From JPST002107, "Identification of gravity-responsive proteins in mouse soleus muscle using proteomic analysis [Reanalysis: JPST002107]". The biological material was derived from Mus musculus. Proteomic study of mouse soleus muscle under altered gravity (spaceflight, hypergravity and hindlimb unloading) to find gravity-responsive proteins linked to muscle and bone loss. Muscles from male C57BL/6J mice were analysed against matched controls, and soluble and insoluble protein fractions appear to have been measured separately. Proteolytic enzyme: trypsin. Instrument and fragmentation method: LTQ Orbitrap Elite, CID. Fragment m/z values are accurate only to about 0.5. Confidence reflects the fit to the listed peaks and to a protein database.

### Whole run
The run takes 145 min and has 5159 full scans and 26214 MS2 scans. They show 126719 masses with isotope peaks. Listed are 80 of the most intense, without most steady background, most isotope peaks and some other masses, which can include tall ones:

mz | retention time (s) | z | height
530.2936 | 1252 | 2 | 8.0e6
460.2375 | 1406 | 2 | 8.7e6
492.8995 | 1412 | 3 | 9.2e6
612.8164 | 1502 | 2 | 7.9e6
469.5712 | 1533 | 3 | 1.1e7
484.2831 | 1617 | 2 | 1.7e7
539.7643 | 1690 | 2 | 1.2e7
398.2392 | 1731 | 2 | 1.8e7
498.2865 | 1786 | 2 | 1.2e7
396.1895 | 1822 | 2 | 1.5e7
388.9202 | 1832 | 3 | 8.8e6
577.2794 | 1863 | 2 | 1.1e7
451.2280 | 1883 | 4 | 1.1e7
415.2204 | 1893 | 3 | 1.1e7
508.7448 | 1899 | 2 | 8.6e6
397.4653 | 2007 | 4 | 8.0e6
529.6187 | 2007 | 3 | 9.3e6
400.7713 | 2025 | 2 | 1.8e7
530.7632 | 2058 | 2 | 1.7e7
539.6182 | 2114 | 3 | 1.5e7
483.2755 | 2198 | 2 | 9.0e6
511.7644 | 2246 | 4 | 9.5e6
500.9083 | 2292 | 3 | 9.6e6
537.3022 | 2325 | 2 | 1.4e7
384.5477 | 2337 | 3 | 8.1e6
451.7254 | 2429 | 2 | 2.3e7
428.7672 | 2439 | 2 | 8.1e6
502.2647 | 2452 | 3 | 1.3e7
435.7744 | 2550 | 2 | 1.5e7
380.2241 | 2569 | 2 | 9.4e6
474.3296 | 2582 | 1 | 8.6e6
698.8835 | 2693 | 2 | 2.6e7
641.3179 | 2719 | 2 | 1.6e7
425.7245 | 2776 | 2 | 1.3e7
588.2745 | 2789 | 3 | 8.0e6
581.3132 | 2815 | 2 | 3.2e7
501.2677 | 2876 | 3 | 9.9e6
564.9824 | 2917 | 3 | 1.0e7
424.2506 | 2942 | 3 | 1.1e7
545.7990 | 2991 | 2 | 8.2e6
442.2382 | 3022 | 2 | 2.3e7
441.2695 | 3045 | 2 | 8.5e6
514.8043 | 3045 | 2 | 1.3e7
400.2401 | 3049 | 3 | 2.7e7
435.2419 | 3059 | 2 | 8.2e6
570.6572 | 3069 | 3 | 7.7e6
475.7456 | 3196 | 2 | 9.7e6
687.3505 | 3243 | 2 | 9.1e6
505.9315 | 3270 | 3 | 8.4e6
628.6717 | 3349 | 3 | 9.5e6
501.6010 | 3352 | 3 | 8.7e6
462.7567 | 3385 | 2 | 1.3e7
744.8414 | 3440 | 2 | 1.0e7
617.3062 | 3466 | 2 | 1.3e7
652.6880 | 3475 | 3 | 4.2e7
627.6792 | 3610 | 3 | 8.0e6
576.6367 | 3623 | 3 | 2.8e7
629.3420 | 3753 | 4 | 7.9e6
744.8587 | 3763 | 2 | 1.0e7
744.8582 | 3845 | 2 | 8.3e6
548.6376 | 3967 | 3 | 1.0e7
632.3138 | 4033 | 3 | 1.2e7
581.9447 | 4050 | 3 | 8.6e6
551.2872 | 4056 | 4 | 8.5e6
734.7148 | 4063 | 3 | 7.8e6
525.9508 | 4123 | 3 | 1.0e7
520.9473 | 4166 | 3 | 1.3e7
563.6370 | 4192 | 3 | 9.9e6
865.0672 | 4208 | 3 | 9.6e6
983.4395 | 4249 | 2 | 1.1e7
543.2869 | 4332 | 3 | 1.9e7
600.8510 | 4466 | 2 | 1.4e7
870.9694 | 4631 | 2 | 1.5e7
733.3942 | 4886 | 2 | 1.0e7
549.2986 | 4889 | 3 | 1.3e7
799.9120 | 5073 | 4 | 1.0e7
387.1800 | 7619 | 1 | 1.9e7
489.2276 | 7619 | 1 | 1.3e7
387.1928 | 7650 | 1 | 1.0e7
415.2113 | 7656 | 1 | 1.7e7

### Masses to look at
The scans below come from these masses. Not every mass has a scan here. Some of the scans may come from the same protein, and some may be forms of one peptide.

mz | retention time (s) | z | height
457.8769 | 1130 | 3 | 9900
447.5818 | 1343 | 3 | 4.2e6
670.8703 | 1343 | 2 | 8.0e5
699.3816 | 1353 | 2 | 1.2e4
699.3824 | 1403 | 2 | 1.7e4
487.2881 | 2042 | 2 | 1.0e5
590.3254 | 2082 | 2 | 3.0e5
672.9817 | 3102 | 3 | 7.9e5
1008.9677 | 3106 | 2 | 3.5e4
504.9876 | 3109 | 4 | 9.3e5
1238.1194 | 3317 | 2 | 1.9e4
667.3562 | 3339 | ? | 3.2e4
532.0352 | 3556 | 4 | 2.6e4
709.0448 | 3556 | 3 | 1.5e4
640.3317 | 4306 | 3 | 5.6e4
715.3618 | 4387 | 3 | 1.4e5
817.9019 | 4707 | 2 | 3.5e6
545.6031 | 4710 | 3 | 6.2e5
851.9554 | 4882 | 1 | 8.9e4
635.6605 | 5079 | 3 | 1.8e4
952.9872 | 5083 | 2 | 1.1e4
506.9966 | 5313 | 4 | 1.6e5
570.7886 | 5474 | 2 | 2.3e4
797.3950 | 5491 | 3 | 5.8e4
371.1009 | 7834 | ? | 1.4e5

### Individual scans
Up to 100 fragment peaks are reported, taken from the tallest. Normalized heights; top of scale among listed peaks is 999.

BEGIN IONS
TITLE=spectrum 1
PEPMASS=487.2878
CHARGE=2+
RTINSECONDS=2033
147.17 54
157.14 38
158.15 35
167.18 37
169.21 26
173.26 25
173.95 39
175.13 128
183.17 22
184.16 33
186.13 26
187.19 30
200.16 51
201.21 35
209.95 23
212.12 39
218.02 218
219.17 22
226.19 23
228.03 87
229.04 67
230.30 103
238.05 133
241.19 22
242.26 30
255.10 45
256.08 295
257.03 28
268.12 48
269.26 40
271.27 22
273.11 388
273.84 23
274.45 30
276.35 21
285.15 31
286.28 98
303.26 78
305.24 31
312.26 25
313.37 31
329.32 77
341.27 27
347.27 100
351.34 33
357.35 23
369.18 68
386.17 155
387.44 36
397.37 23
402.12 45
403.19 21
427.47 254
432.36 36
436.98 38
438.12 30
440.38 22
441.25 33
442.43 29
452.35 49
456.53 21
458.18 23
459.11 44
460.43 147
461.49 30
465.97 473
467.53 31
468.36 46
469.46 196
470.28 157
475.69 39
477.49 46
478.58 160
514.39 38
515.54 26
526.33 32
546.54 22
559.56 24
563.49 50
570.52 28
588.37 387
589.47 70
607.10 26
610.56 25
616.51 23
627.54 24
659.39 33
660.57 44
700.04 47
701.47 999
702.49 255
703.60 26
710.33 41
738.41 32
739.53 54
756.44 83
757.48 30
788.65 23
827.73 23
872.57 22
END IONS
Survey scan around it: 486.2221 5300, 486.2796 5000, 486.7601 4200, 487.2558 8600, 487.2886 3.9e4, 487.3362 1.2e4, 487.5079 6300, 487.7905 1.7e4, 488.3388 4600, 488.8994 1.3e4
Best hit: TK(+43.01)IQLEAK [0.85] or another sequence or form [0.15]
Source protein: Myosin-2 (Myh2, G3UW82) (or a close relative)
Annotated peaks:
147.17	y1
218.02	y2
255.10	b2-H2O
256.08	b2-NH3
273.11	b2
347.27	y3
369.18	b3-NH3
386.17	b3
460.43	y4
461.49	y4 M+1
478.58	parent-H2O²⁺
514.39	b4
588.37	y5
589.47	y5 M+1
627.54	b5
701.47	y6
702.49	y6 M+1
738.41	b6-H2O
756.44	b6
757.48	b6 M+1
872.57	y7

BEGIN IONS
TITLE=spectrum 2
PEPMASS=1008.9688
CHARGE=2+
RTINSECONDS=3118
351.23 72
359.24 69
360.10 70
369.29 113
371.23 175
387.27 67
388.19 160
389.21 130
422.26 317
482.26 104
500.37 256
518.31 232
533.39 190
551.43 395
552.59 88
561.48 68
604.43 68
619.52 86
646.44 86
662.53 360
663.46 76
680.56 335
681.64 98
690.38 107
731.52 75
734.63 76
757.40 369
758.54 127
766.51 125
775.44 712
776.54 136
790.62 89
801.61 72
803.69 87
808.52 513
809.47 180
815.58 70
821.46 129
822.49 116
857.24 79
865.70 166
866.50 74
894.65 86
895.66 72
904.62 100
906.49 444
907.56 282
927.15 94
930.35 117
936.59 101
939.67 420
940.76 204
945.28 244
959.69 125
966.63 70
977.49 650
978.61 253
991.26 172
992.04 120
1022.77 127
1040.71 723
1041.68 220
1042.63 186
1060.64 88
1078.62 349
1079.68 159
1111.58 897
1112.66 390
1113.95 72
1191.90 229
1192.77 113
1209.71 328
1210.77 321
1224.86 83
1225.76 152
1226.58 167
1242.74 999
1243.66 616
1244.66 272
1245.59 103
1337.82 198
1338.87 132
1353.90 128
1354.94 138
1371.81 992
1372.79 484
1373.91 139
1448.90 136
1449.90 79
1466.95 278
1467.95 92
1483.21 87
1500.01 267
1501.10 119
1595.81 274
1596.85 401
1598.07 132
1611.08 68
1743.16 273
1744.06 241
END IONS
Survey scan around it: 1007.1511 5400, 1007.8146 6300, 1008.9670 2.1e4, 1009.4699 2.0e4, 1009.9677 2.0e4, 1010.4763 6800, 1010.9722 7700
Best hit: SAETEKEMATMKEEFQK [0.99]
Source protein: Myosin-2 (Myh2, G3UW82) (or a close relative)
Annotated peaks:
371.23	b4-H2O
422.26	y3
500.37	b5-H2O
518.31	b5
533.39	y4-H2O
551.43	y4
552.59	y4 M+1
646.44	b6
680.56	y5
681.64	y5 M+1
757.40	b7-H2O
775.44	b7
776.54	b7 M+1
790.62	y6-H2O
808.52	y6
809.47	y6 M+1
865.70	y14²⁺
906.49	b8
907.56	b8 M+1
930.35	y15²⁺
939.67	y7
940.76	y7 M+1
959.69	b9-H2O
977.49	b9
978.61	b9 M+1
1040.71	y8
1041.68	y8 M+1
1060.64	b10-H2O
1078.62	b10
1079.68	b10 M+1
1111.58	y9
1112.66	y9 M+1
1209.71	b11
1225.76	y10-NH3
1242.74	y10
1243.66	y10 M+1
1337.82	b12
1338.87	b12 M+1
1371.81	y11
1372.79	y11 M+1
1448.90	b13-H2O
1466.95	b13
1467.95	b13 M+1
1500.01	y12
1501.10	y12 M+1
1595.81	b14
1611.08	y13-H2O

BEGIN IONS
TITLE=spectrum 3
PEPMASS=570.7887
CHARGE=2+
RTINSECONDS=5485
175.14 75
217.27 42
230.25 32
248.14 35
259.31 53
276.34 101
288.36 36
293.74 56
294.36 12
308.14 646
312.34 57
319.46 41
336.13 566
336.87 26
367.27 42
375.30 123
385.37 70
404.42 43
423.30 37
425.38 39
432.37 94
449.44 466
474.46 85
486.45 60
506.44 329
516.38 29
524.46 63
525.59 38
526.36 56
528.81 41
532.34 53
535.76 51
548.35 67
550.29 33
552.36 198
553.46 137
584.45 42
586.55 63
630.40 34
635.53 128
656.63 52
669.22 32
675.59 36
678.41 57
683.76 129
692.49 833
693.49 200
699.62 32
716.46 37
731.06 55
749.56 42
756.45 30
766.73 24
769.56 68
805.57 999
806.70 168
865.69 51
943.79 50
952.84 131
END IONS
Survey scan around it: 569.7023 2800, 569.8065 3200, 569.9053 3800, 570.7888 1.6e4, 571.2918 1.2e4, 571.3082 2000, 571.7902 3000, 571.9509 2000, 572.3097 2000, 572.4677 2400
Best hit: (+57.02)-MFLWMVTR [0.75] or M(+57.02)FLWMVTR [0.15]
Source protein: Myosin-2 (Myh2, G3UW82) (or a close relative)
Annotated peaks, assuming the first:
175.14	y1
259.31	y2-NH3
276.34	y2
308.14	a2
336.13	b2
375.30	y3
432.37	b3-NH3
449.44	b3
506.44	y4
635.53	b4
692.49	y5
693.49	y5 M+1
805.57	y6
806.70	y6 M+1
865.69	b6
952.84	y7

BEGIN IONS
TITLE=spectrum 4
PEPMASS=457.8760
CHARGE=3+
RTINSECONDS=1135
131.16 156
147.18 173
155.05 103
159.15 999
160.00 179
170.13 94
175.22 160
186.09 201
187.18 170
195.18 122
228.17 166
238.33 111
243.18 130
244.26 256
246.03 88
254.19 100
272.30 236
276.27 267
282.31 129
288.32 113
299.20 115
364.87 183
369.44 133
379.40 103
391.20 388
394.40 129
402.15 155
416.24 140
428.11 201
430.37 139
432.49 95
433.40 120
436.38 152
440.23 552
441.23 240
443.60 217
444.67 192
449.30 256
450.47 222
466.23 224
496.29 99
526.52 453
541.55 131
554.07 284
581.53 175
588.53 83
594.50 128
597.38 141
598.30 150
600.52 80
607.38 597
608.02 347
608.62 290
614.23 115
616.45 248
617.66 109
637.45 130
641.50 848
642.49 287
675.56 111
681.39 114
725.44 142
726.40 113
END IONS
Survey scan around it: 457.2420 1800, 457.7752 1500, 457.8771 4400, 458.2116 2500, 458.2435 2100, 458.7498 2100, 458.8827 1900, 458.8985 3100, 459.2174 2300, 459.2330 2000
Best hit: SAETEKEM(+15.99)ATMK [0.75] or SAETEKEMATM(+15.99)K [0.20]
Source protein: Myosin-2 (Myh2, G3UW82) (or a close relative)
Annotated peaks, assuming the first:
147.18	y1
159.15	b2
379.40	y3 or b7-H2O²⁺
597.38	y5
607.38	y10²⁺

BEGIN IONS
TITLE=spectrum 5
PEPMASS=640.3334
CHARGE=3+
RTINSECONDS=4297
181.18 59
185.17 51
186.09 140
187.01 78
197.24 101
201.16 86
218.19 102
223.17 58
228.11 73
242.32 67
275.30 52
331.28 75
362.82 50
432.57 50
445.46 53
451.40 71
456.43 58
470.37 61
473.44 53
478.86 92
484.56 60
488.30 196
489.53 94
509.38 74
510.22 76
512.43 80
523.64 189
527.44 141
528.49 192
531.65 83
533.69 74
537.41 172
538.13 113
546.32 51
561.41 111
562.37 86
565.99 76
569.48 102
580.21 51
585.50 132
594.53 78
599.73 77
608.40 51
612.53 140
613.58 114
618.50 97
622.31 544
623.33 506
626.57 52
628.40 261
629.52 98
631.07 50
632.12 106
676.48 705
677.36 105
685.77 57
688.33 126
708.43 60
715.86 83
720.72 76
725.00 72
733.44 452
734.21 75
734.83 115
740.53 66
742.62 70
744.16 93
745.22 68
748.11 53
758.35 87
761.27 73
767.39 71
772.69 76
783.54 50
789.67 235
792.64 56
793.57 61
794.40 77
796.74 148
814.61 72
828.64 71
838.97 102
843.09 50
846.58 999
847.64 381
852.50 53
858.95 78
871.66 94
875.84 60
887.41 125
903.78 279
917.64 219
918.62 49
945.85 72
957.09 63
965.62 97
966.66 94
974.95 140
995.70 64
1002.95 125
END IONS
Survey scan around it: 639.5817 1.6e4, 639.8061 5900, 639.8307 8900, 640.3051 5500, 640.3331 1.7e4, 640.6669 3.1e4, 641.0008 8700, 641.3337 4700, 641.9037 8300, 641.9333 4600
Best hit: unidentified

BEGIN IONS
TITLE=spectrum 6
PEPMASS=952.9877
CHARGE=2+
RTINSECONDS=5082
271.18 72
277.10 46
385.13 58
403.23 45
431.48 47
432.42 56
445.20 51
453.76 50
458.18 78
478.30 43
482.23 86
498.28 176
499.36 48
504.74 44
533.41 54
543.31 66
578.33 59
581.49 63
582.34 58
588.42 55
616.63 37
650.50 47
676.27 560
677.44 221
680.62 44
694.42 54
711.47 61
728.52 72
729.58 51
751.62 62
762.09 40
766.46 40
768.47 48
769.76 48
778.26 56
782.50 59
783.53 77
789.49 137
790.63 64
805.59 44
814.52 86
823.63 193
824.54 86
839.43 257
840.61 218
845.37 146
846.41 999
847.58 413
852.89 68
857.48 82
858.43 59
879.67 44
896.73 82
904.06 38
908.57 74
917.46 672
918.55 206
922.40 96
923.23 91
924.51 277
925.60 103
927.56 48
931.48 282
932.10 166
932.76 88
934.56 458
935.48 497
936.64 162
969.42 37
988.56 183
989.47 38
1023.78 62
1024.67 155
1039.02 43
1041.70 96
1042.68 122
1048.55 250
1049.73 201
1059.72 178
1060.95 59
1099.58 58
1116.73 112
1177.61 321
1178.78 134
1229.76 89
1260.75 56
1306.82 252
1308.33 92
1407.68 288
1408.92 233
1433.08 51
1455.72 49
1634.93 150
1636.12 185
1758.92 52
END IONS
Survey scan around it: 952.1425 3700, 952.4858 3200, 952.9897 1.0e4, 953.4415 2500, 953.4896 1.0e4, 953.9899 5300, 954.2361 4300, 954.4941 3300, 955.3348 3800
Best hit: VK(+43.01)NLTEEMAGLDETIAK [0.85] or another sequence or form [0.15]
Source protein: Myosin-2 (Myh2, G3UW82) (or a close relative)
Annotated peaks:
271.18	b2
385.13	b3
432.42	y4
498.28	b4
499.36	b4 M+1
543.31	y5-H2O
581.49	b5-H2O
676.27	y6
677.44	y6 M+1
711.47	b6-NH3
728.52	b6
789.49	y7
790.63	y7 M+1
839.43	b7-H2O
846.41	y8
847.58	y8 M+1
857.48	b7
917.46	y9
918.55	y9 M+1
988.56	b8
989.47	b8 M+1
1041.70	b9-H2O
1048.55	y10
1049.73	y10 M+1
1059.72	b9
1099.58	b10-NH3
1116.73	b10
1177.61	y11
1178.78	y11 M+1
1229.76	b11
1306.82	y12
1407.68	y13
1455.72	b13-H2O
1634.93	y15
1636.12	y15 M+1
1758.92	b16

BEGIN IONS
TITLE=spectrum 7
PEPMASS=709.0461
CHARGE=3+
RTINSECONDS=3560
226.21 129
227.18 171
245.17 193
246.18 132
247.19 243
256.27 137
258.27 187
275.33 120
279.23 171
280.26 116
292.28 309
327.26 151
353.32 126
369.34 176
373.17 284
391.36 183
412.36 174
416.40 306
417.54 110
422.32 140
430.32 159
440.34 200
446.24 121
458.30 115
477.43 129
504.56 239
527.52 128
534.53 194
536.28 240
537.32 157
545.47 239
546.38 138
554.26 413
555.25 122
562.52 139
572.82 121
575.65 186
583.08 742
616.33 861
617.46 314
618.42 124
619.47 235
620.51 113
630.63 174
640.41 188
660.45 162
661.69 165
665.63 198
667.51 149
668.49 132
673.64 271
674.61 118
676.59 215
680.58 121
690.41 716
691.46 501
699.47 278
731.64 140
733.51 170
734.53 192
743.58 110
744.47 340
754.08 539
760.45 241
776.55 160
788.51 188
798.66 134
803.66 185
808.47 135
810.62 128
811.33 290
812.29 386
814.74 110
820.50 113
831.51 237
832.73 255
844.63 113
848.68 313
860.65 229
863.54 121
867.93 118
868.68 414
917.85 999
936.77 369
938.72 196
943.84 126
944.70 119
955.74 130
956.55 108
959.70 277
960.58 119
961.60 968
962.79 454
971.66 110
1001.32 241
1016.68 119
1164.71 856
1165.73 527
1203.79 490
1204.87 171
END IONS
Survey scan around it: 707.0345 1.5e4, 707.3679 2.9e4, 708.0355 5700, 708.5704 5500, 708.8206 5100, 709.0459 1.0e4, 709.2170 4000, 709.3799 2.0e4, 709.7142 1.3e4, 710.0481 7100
Best hit: YKVLN(+0.98)ASAIPEGQYIDSKK [0.95]
Source protein: Myosin-2 (Myh2, G3UW82)
Annotated peaks:
258.27	y2-NH3
275.33	y2
292.28	b2
391.36	b3
477.43	y4
534.53	y9²⁺
583.08	y10²⁺
619.47	b5
620.51	b5 M+1
690.41	b6
754.08	y14²⁺
760.45	b7-NH3
831.51	b8-NH3
848.68	b8
863.54	y7-H2O
917.85	y17²⁺
938.72	y8
961.60	b9
962.79	b9 M+1
1164.71	y10
1165.73	y10 M+1

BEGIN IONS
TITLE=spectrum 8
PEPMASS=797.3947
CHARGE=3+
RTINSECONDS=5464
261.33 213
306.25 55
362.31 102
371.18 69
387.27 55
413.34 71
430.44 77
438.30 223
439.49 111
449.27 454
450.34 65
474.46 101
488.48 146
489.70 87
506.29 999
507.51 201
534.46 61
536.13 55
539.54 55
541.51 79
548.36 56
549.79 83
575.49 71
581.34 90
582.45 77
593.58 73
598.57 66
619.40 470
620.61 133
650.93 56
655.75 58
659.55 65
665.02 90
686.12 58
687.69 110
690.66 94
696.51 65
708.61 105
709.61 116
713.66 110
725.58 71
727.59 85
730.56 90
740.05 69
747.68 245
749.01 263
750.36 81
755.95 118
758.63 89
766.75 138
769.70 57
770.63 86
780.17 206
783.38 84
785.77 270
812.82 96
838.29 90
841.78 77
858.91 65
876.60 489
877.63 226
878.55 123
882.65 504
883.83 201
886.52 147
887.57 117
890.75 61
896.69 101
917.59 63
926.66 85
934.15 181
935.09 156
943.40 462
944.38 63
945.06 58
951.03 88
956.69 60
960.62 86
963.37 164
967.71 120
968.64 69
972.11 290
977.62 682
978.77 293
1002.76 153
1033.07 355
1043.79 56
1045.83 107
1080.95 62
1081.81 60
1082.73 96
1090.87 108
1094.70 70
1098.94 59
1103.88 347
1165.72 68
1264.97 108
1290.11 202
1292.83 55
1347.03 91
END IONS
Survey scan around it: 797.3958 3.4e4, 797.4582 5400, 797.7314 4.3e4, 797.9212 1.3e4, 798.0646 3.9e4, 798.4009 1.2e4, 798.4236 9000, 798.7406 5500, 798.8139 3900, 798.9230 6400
Best hit: unidentified

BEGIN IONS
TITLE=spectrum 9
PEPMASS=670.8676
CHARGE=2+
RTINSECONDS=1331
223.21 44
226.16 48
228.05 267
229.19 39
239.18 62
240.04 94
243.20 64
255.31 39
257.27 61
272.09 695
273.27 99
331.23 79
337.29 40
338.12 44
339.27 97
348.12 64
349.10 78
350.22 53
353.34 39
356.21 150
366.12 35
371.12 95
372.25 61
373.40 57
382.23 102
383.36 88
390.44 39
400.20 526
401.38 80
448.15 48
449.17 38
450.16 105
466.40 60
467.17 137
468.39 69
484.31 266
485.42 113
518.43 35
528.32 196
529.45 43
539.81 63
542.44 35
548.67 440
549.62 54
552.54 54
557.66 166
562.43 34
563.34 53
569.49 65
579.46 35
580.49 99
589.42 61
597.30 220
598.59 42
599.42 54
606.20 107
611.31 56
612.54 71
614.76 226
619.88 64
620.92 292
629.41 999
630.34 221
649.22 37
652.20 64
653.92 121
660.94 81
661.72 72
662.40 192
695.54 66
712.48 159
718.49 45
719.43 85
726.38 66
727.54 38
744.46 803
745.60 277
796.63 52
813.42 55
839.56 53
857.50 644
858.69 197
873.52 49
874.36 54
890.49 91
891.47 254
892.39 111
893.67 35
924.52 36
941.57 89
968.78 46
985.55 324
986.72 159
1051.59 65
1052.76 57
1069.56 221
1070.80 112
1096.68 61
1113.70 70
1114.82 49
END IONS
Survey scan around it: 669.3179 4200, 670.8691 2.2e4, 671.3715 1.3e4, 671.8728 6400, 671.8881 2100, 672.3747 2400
Best hit: INQQLDTKQPR [0.99]
Source protein: Myosin-2 (Myh2, G3UW82) (or a close relative)
Annotated peaks:
228.05	b2
272.09	y2
338.12	b3-H2O
339.27	b3-NH3
356.21	b3
382.23	y3-H2O
400.20	y3
401.38	y3 M+1
467.17	b4-NH3
484.31	b4
485.42	b4 M+1
528.32	y4
529.45	y4 M+1
597.30	b5
611.31	y5-H2O
629.41	y5
630.34	y5 M+1
712.48	b6
726.38	y6-H2O
727.54	y6-H2O M+1
744.46	y6
745.60	y6 M+1
813.42	b7
839.56	y7-H2O
857.50	y7
858.69	y7 M+1
924.52	b8-NH3
941.57	b8
985.55	y8
986.72	y8 M+1
1051.59	b9-H2O
1069.56	b9
1096.68	y9-NH3
1113.70	y9
1114.82	y9 M+1

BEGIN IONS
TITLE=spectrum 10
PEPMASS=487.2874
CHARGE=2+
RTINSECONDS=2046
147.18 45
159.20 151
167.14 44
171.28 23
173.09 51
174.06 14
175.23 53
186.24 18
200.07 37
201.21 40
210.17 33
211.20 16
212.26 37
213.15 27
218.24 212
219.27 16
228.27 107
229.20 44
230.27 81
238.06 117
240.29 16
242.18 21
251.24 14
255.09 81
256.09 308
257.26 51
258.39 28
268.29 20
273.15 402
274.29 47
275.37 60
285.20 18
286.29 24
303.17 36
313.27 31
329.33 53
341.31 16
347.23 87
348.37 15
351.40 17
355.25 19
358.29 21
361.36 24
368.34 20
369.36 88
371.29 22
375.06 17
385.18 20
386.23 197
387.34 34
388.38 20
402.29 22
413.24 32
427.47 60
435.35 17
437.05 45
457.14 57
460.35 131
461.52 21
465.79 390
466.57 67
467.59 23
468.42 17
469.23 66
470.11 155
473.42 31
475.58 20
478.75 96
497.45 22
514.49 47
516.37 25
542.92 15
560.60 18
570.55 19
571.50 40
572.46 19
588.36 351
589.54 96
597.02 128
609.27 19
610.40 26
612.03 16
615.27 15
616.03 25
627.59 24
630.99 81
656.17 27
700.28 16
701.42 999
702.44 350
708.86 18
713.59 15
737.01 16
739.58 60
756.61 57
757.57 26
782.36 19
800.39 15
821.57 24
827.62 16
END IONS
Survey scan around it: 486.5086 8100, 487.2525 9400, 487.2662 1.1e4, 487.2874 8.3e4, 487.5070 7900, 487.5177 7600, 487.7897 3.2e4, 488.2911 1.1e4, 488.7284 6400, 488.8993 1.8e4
The same precursor as scan 1 and at about the same time. Shared peaks include scan 1's b2, b3, y1, y2, y3, y4, y5 and y6.
Best hit: TK(+43.01)IQLEAK [0.85] or another sequence or form [0.15]
Source protein: Myosin-2 (Myh2, G3UW82) (or a close relative)
Annotated peaks:
147.18	y1
218.24	y2
255.09	b2-H2O
256.09	b2-NH3
273.15	b2
347.23	y3
358.29	a3
368.34	b3-H2O
369.36	b3-NH3
386.23	b3
387.34	b3 M+1
460.35	y4
461.52	y4 M+1
588.36	y5
589.54	y5 M+1
610.40	b5-NH3
701.42	y6
702.44	y6 M+1

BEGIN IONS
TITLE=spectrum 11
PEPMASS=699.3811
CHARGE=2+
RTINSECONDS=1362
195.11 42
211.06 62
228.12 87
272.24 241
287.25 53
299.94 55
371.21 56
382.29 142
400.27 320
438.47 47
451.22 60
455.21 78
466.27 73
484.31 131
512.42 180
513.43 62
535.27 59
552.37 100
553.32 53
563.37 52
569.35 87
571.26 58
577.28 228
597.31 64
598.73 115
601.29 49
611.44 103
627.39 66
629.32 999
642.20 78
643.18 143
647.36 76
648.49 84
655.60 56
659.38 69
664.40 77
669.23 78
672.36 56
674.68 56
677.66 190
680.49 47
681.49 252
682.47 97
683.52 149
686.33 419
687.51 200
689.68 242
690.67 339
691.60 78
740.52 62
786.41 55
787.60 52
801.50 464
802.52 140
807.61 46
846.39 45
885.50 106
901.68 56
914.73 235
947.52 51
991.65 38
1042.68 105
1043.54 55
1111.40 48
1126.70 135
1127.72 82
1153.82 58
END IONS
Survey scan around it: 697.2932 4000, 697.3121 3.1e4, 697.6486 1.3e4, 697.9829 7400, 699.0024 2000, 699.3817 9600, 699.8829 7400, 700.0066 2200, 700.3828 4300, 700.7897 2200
Compared with scan 9, this peptide measures about 57.03 Da heavier. Shared peaks include that scan's b2, b4, b5, y2 and y3. Moved by the same mass: scan 9's b9 to 1126.70, y5 to 686.33, y6 to 801.50, y7 to 914.73, y8 to 1042.68.
Best hit: INQQLDTK(+57.02)QPR [0.60] or INQQLD(+57.02)TKQPR [0.15] or another sequence or form [0.25]
Source protein: Myosin-2 (Myh2, G3UW82) (or a close relative), if the peptide is right
Annotated peaks, assuming the first:
228.12	b2
272.24	y2
382.29	y3-H2O
400.27	y3
466.27	b4-H2O
484.31	b4
597.31	b5
643.18	y10²⁺
686.33	y5
687.51	y5 M+1
690.67	parent-H2O²⁺
801.50	y6
802.52	y6 M+1
914.73	y7
1042.68	y8
1043.54	y8 M+1
1126.70	b9
1127.72	b9 M+1

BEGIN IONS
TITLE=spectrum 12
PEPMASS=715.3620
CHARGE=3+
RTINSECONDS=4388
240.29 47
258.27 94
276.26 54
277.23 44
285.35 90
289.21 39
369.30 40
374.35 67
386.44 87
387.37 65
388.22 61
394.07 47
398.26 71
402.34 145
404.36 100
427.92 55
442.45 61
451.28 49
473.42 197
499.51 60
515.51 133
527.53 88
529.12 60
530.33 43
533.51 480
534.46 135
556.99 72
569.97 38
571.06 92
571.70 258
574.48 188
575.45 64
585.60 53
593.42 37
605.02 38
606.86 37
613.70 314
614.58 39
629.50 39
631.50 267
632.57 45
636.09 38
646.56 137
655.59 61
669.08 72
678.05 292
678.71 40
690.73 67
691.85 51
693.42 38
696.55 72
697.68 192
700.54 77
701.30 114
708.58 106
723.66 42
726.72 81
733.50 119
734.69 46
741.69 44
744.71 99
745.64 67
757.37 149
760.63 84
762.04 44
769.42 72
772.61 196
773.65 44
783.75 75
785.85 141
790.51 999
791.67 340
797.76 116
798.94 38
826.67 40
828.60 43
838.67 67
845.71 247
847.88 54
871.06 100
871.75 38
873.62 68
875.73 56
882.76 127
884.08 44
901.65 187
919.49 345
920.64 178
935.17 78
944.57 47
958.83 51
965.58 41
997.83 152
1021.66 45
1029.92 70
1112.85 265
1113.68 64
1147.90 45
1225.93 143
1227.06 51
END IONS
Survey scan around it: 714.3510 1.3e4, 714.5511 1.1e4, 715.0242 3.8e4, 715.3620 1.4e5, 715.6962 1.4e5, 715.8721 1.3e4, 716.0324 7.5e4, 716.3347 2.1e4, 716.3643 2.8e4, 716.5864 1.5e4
Best hit: (+43.01)-IKLEQQVDDLEGSLEQEK [0.80] or IK(+43.01)LEQQVDDLEGSLEQEK [0.10]
Source protein: Myosin-2 (Myh2, G3UW82) (or a close relative)
Annotated peaks, assuming the first:
276.26	y2
285.35	b2
386.44	y3-H2O
404.36	y3
515.51	y4-H2O
527.53	b4
533.51	y4
534.46	y4 M+1
574.48	y10²⁺
613.70	b10²⁺
646.56	y5
655.59	b5
678.05	b11²⁺
697.68	b12-H2O²⁺
733.50	y6
734.69	y6 M+1
772.61	y7-H2O
783.75	b6
790.51	y7
791.67	y7 M+1
797.76	b14-H2O²⁺
871.06	b15²⁺
882.76	b7
901.65	y8-H2O
919.49	y8
920.64	y8 M+1
997.83	b8
1112.85	b9
1113.68	b9 M+1
1147.90	y10
1225.93	b10
1227.06	b10 M+1

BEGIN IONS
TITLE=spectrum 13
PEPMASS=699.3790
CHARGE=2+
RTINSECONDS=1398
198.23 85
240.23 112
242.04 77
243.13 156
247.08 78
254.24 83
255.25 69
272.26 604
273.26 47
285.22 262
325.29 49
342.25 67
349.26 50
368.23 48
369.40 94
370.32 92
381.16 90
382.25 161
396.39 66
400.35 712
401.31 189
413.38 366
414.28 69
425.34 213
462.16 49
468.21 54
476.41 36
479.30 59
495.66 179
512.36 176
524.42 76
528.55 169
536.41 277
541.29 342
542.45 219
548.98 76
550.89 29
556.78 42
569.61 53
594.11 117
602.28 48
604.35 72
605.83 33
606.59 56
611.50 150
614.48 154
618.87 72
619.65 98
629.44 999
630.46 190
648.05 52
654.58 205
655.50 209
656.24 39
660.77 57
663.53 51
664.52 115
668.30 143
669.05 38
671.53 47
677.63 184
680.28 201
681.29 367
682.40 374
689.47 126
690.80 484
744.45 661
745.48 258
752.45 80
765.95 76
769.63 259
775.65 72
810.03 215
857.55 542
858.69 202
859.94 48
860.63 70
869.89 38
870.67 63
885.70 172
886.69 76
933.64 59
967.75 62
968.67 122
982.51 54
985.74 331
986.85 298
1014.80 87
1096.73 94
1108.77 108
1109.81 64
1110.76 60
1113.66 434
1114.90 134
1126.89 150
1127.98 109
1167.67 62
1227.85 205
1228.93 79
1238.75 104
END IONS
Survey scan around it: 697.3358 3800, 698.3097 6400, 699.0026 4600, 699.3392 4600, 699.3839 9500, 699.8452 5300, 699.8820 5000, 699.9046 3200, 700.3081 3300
Compared with scan 9, this peptide measures about 57.02 Da heavier. Shared peaks include that scan's y2, y3, y4, y5, y6, y7, y8 and y9. Shifted by that mass: that scan's b2 to 285.22, b3 to 413.38, b4 to 541.29, b5 to 654.58.
Best hit: (+57.02)-INQQLDTKQPR [0.90]
Source protein: Myosin-2 (Myh2, G3UW82) (or a close relative)
Annotated peaks:
254.24	y2-H2O
272.26	y2
285.22	b2
382.25	y3-H2O
396.39	b3-NH3
400.35	y3
401.31	y3 M+1
413.38	b3
414.28	b3 M+1
524.42	b4-NH3
528.55	y4
541.29	b4
614.48	y10²⁺
629.44	y5
630.46	y5 M+1
654.58	b5
690.80	parent-H2O²⁺
744.45	y6
745.48	y6 M+1
752.45	b6-NH3
857.55	y7
858.69	y7 M+1
985.74	y8
1113.66	y9
1227.85	y10
1228.93	y10 M+1

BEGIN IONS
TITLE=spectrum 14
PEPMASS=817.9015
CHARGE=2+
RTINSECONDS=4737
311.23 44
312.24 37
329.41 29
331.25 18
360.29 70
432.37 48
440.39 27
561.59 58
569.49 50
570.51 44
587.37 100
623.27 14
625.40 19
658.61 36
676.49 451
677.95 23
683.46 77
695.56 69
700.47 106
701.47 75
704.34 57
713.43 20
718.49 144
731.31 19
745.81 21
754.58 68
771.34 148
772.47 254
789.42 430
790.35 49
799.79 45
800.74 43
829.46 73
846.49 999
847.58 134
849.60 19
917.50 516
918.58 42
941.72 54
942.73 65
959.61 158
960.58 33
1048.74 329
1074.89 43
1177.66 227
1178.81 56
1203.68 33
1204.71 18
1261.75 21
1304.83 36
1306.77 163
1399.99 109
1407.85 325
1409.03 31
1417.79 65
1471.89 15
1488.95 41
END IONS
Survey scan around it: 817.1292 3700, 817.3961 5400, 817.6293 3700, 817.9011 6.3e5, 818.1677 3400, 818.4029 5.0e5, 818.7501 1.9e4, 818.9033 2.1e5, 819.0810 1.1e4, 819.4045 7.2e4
Relative to scan 6, the neutral mass is about 270.17 Da lighter. The peaks in common include that scan's y4, y6, y9, y10, y11, y12 and y13. Moved by the same mass: that scan's b7 to 587.37 (b5 here), b8 to 718.49 (b6 here), b11 to 959.61 (b9 here), b16 to 1488.95 (b14 here).
Best hit: NLTEEMAGLDETIAK [0.99]
Source protein: Myosin-2 (Myh2, G3UW82) (or a close relative)
Annotated peaks:
311.23	b3-H2O
329.41	b3
432.37	y4
440.39	b4-H2O
561.59	y5
569.49	b5-H2O
587.37	b5
658.61	y6-H2O
676.49	y6
695.56	y13-H2O²⁺
700.47	b6-H2O
718.49	b6
771.34	b7-H2O
772.47	b7-NH3
789.42	b7 or y7
846.49	y8 or b8
917.50	y9
918.58	y9 M+1
959.61	b9
960.58	b9 M+1
1048.74	y10
1177.66	y11
1178.81	y11 M+1
1203.68	b11
1204.71	b11 M+1
1304.83	b12
1306.77	y12
1407.85	y13
1409.03	y13 M+1
1417.79	b13
1488.95	b14

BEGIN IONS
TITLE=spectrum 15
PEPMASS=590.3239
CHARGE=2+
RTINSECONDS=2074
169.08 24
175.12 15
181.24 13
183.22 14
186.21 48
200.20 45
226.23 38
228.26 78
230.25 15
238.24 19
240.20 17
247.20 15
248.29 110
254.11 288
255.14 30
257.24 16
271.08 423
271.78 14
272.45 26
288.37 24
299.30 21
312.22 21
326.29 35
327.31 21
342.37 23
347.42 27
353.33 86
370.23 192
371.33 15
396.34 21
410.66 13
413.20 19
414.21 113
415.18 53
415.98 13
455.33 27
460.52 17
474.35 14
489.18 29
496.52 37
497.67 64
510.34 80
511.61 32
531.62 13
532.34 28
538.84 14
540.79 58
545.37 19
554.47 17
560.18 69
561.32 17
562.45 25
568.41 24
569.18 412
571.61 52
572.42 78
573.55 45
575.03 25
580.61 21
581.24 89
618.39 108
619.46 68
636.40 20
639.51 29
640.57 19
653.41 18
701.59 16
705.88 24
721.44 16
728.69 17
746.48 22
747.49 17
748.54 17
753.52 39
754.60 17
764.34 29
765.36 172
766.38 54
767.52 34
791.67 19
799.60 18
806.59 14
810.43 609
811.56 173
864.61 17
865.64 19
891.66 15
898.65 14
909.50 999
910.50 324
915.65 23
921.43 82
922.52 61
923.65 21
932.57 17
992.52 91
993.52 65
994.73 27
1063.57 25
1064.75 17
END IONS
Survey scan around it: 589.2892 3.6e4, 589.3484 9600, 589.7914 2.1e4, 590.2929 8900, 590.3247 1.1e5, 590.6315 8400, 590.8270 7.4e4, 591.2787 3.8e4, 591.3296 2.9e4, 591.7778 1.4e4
Best hit: VK(+43.01)VGNEYVTK [0.90]
Source protein: Myosin-2 (Myh2, G3UW82) (or a close relative)
Annotated peaks:
248.29	y2
254.11	b2-NH3
271.08	b2
342.37	a3
353.33	b3-NH3
370.23	b3
371.33	b3 M+1
455.33	y8²⁺
510.34	y4
540.79	y9²⁺
581.24	parent-H2O²⁺
639.51	y5
753.52	y6
754.60	y6 M+1
810.43	y7
811.56	y7 M+1
909.50	y8
910.50	y8 M+1
1063.57	y9-NH3
1064.75	y9-NH3 M+1

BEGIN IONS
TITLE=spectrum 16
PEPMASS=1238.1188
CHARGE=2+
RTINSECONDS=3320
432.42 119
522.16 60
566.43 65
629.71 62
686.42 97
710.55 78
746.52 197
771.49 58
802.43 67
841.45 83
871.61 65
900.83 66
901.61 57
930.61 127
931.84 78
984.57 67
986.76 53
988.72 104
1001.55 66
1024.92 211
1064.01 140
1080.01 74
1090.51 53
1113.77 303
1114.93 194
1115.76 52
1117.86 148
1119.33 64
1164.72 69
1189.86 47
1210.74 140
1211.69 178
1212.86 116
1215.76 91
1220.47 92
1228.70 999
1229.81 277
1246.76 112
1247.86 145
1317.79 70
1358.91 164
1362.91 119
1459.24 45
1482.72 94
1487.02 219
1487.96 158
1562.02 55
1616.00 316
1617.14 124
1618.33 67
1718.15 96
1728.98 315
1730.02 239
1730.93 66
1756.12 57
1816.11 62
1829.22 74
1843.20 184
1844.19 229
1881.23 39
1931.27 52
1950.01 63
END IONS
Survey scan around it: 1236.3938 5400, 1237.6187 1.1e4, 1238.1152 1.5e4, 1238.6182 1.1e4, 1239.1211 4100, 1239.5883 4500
Best hit: IK(+58.01)EVTERAEDEEEINAELTAK [0.35] or another sequence or form [0.65]
Source protein: Myosin-2 (Myh2, G3UW82) (or a close relative), if the peptide is right
Annotated peaks:
432.42	y4
629.71	b5
746.52	y7
988.72	y9
1117.86	y10
1211.69	b10-H2O
1228.70	parent-H2O²⁺
1246.76	y11
1358.91	b11
1562.02	y14
1718.15	y15
1816.11	a15
1829.22	y16-H2O
1844.19	b15
1931.27	y17-NH3

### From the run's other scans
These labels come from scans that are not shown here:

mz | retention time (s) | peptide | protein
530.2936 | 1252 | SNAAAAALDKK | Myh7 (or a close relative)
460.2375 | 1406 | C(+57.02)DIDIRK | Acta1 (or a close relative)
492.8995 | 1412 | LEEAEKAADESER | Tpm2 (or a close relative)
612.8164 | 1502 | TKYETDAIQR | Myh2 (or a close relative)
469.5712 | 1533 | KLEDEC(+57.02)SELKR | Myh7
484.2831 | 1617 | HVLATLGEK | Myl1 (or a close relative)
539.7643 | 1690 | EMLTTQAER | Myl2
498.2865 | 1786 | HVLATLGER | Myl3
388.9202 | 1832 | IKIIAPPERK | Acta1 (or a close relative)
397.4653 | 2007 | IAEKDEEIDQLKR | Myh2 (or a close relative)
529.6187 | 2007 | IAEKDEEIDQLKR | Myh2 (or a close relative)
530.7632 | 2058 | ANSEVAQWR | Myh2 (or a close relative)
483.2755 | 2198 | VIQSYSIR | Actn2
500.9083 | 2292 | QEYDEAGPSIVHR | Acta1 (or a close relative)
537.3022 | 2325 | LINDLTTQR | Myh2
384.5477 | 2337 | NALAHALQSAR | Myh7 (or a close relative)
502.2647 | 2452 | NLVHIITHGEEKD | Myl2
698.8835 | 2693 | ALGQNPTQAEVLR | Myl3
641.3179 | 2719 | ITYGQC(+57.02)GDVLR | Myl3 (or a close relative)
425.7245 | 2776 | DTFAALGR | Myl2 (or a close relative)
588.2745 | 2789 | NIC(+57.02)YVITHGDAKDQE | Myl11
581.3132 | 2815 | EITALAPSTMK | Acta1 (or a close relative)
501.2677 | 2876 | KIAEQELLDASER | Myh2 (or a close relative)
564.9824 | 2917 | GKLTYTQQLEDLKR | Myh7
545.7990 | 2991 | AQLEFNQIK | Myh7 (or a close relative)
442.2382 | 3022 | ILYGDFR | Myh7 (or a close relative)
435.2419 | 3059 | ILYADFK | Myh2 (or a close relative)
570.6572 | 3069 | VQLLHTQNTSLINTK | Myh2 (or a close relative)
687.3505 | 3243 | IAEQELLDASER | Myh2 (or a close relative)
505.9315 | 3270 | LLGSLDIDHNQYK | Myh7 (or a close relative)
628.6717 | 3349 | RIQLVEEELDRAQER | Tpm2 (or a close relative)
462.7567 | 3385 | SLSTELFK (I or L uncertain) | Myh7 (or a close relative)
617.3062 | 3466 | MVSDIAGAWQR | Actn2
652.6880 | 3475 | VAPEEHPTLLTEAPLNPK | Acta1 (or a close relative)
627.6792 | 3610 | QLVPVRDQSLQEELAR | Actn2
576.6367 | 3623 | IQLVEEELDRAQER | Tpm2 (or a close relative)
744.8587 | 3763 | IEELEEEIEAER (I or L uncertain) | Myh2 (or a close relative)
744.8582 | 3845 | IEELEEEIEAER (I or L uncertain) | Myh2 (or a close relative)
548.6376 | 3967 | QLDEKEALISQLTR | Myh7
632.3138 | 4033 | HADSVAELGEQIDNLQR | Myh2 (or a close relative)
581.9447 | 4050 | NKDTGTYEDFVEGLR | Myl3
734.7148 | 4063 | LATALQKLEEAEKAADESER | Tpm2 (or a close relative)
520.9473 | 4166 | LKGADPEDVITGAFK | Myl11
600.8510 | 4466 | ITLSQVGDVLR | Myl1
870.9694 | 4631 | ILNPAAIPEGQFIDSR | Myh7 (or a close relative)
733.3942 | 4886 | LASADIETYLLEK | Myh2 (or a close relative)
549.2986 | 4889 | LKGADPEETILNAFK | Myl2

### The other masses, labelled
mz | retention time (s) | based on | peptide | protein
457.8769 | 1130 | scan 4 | SAETEKEM(+15.99)ATMK (site uncertain) | Myh2 (or a close relative)
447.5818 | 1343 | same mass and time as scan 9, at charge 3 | INQQLDTKQPR | Myh2 (or a close relative)
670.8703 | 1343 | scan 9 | INQQLDTKQPR | Myh2 (or a close relative)
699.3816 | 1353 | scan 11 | INQQLDTK(+57.02)QPR (uncertain) | Myh2 (or a close relative), if the peptide is right
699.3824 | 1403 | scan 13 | (+57.02)-INQQLDTKQPR | Myh2 (or a close relative)
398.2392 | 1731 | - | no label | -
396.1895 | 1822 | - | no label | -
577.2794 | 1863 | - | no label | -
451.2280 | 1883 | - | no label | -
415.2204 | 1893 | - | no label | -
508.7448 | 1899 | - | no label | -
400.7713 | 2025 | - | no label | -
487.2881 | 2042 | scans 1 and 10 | TK(+43.01)IQLEAK | Myh2 (or a close relative)
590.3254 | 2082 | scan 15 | VK(+43.01)VGNEYVTK | Myh2 (or a close relative)
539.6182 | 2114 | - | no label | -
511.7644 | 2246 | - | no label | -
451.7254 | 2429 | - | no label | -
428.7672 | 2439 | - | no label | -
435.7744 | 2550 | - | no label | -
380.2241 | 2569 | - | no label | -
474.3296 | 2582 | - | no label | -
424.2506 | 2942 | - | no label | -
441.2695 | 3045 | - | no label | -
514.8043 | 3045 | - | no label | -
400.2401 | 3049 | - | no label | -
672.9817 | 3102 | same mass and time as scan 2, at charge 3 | SAETEKEMATMKEEFQK | Myh2 (or a close relative)
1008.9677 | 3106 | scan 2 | SAETEKEMATMKEEFQK | Myh2 (or a close relative)
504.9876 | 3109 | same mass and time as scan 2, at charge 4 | SAETEKEMATMKEEFQK | Myh2 (or a close relative)
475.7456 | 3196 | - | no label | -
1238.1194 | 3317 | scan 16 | IK(+58.01)EVTERAEDEEEINAELTAK (only a guess) | Myh2 (or a close relative), if the peptide is right
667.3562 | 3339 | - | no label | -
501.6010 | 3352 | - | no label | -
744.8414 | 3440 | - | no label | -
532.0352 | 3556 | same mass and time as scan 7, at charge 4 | YKVLN(+0.98)ASAIPEGQYIDSKK | Myh2
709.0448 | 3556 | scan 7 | YKVLN(+0.98)ASAIPEGQYIDSKK | Myh2
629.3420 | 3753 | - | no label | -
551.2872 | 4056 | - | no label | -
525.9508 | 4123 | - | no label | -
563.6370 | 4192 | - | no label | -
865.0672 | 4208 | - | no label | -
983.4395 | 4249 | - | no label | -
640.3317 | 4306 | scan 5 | no label | -
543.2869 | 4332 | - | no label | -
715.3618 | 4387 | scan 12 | (+43.01)-IKLEQQVDDLEGSLEQEK (site uncertain) | Myh2 (or a close relative)
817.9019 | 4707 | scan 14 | NLTEEMAGLDETIAK | Myh2 (or a close relative)
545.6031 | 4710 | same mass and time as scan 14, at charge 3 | NLTEEMAGLDETIAK | Myh2 (or a close relative)
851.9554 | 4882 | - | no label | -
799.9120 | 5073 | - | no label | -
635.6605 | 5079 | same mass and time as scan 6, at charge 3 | VK(+43.01)NLTEEMAGLDETIAK | Myh2 (or a close relative)
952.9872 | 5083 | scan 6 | VK(+43.01)NLTEEMAGLDETIAK | Myh2 (or a close relative)
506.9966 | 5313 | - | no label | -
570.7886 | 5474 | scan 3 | (+57.02)-MFLWMVTR (site uncertain) | Myh2 (or a close relative)
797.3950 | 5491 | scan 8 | no label | -
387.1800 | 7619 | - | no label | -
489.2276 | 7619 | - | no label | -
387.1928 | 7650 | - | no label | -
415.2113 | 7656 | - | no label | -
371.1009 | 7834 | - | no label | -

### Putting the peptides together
- Scans 1, 2, 3, 4, 6, 7, 9, 10, 12, 13, 14 and 15: 10 peptides of Myosin-2 (Myh2, G3UW82). These scans cover residues 407-416, 438-456, 729-747, 849-865, 918-925, 982-998 and 1032-1049 of its 1942 residues. 9 of the peptides could also come from a close relative. Scans 11 and 16 may belong here too.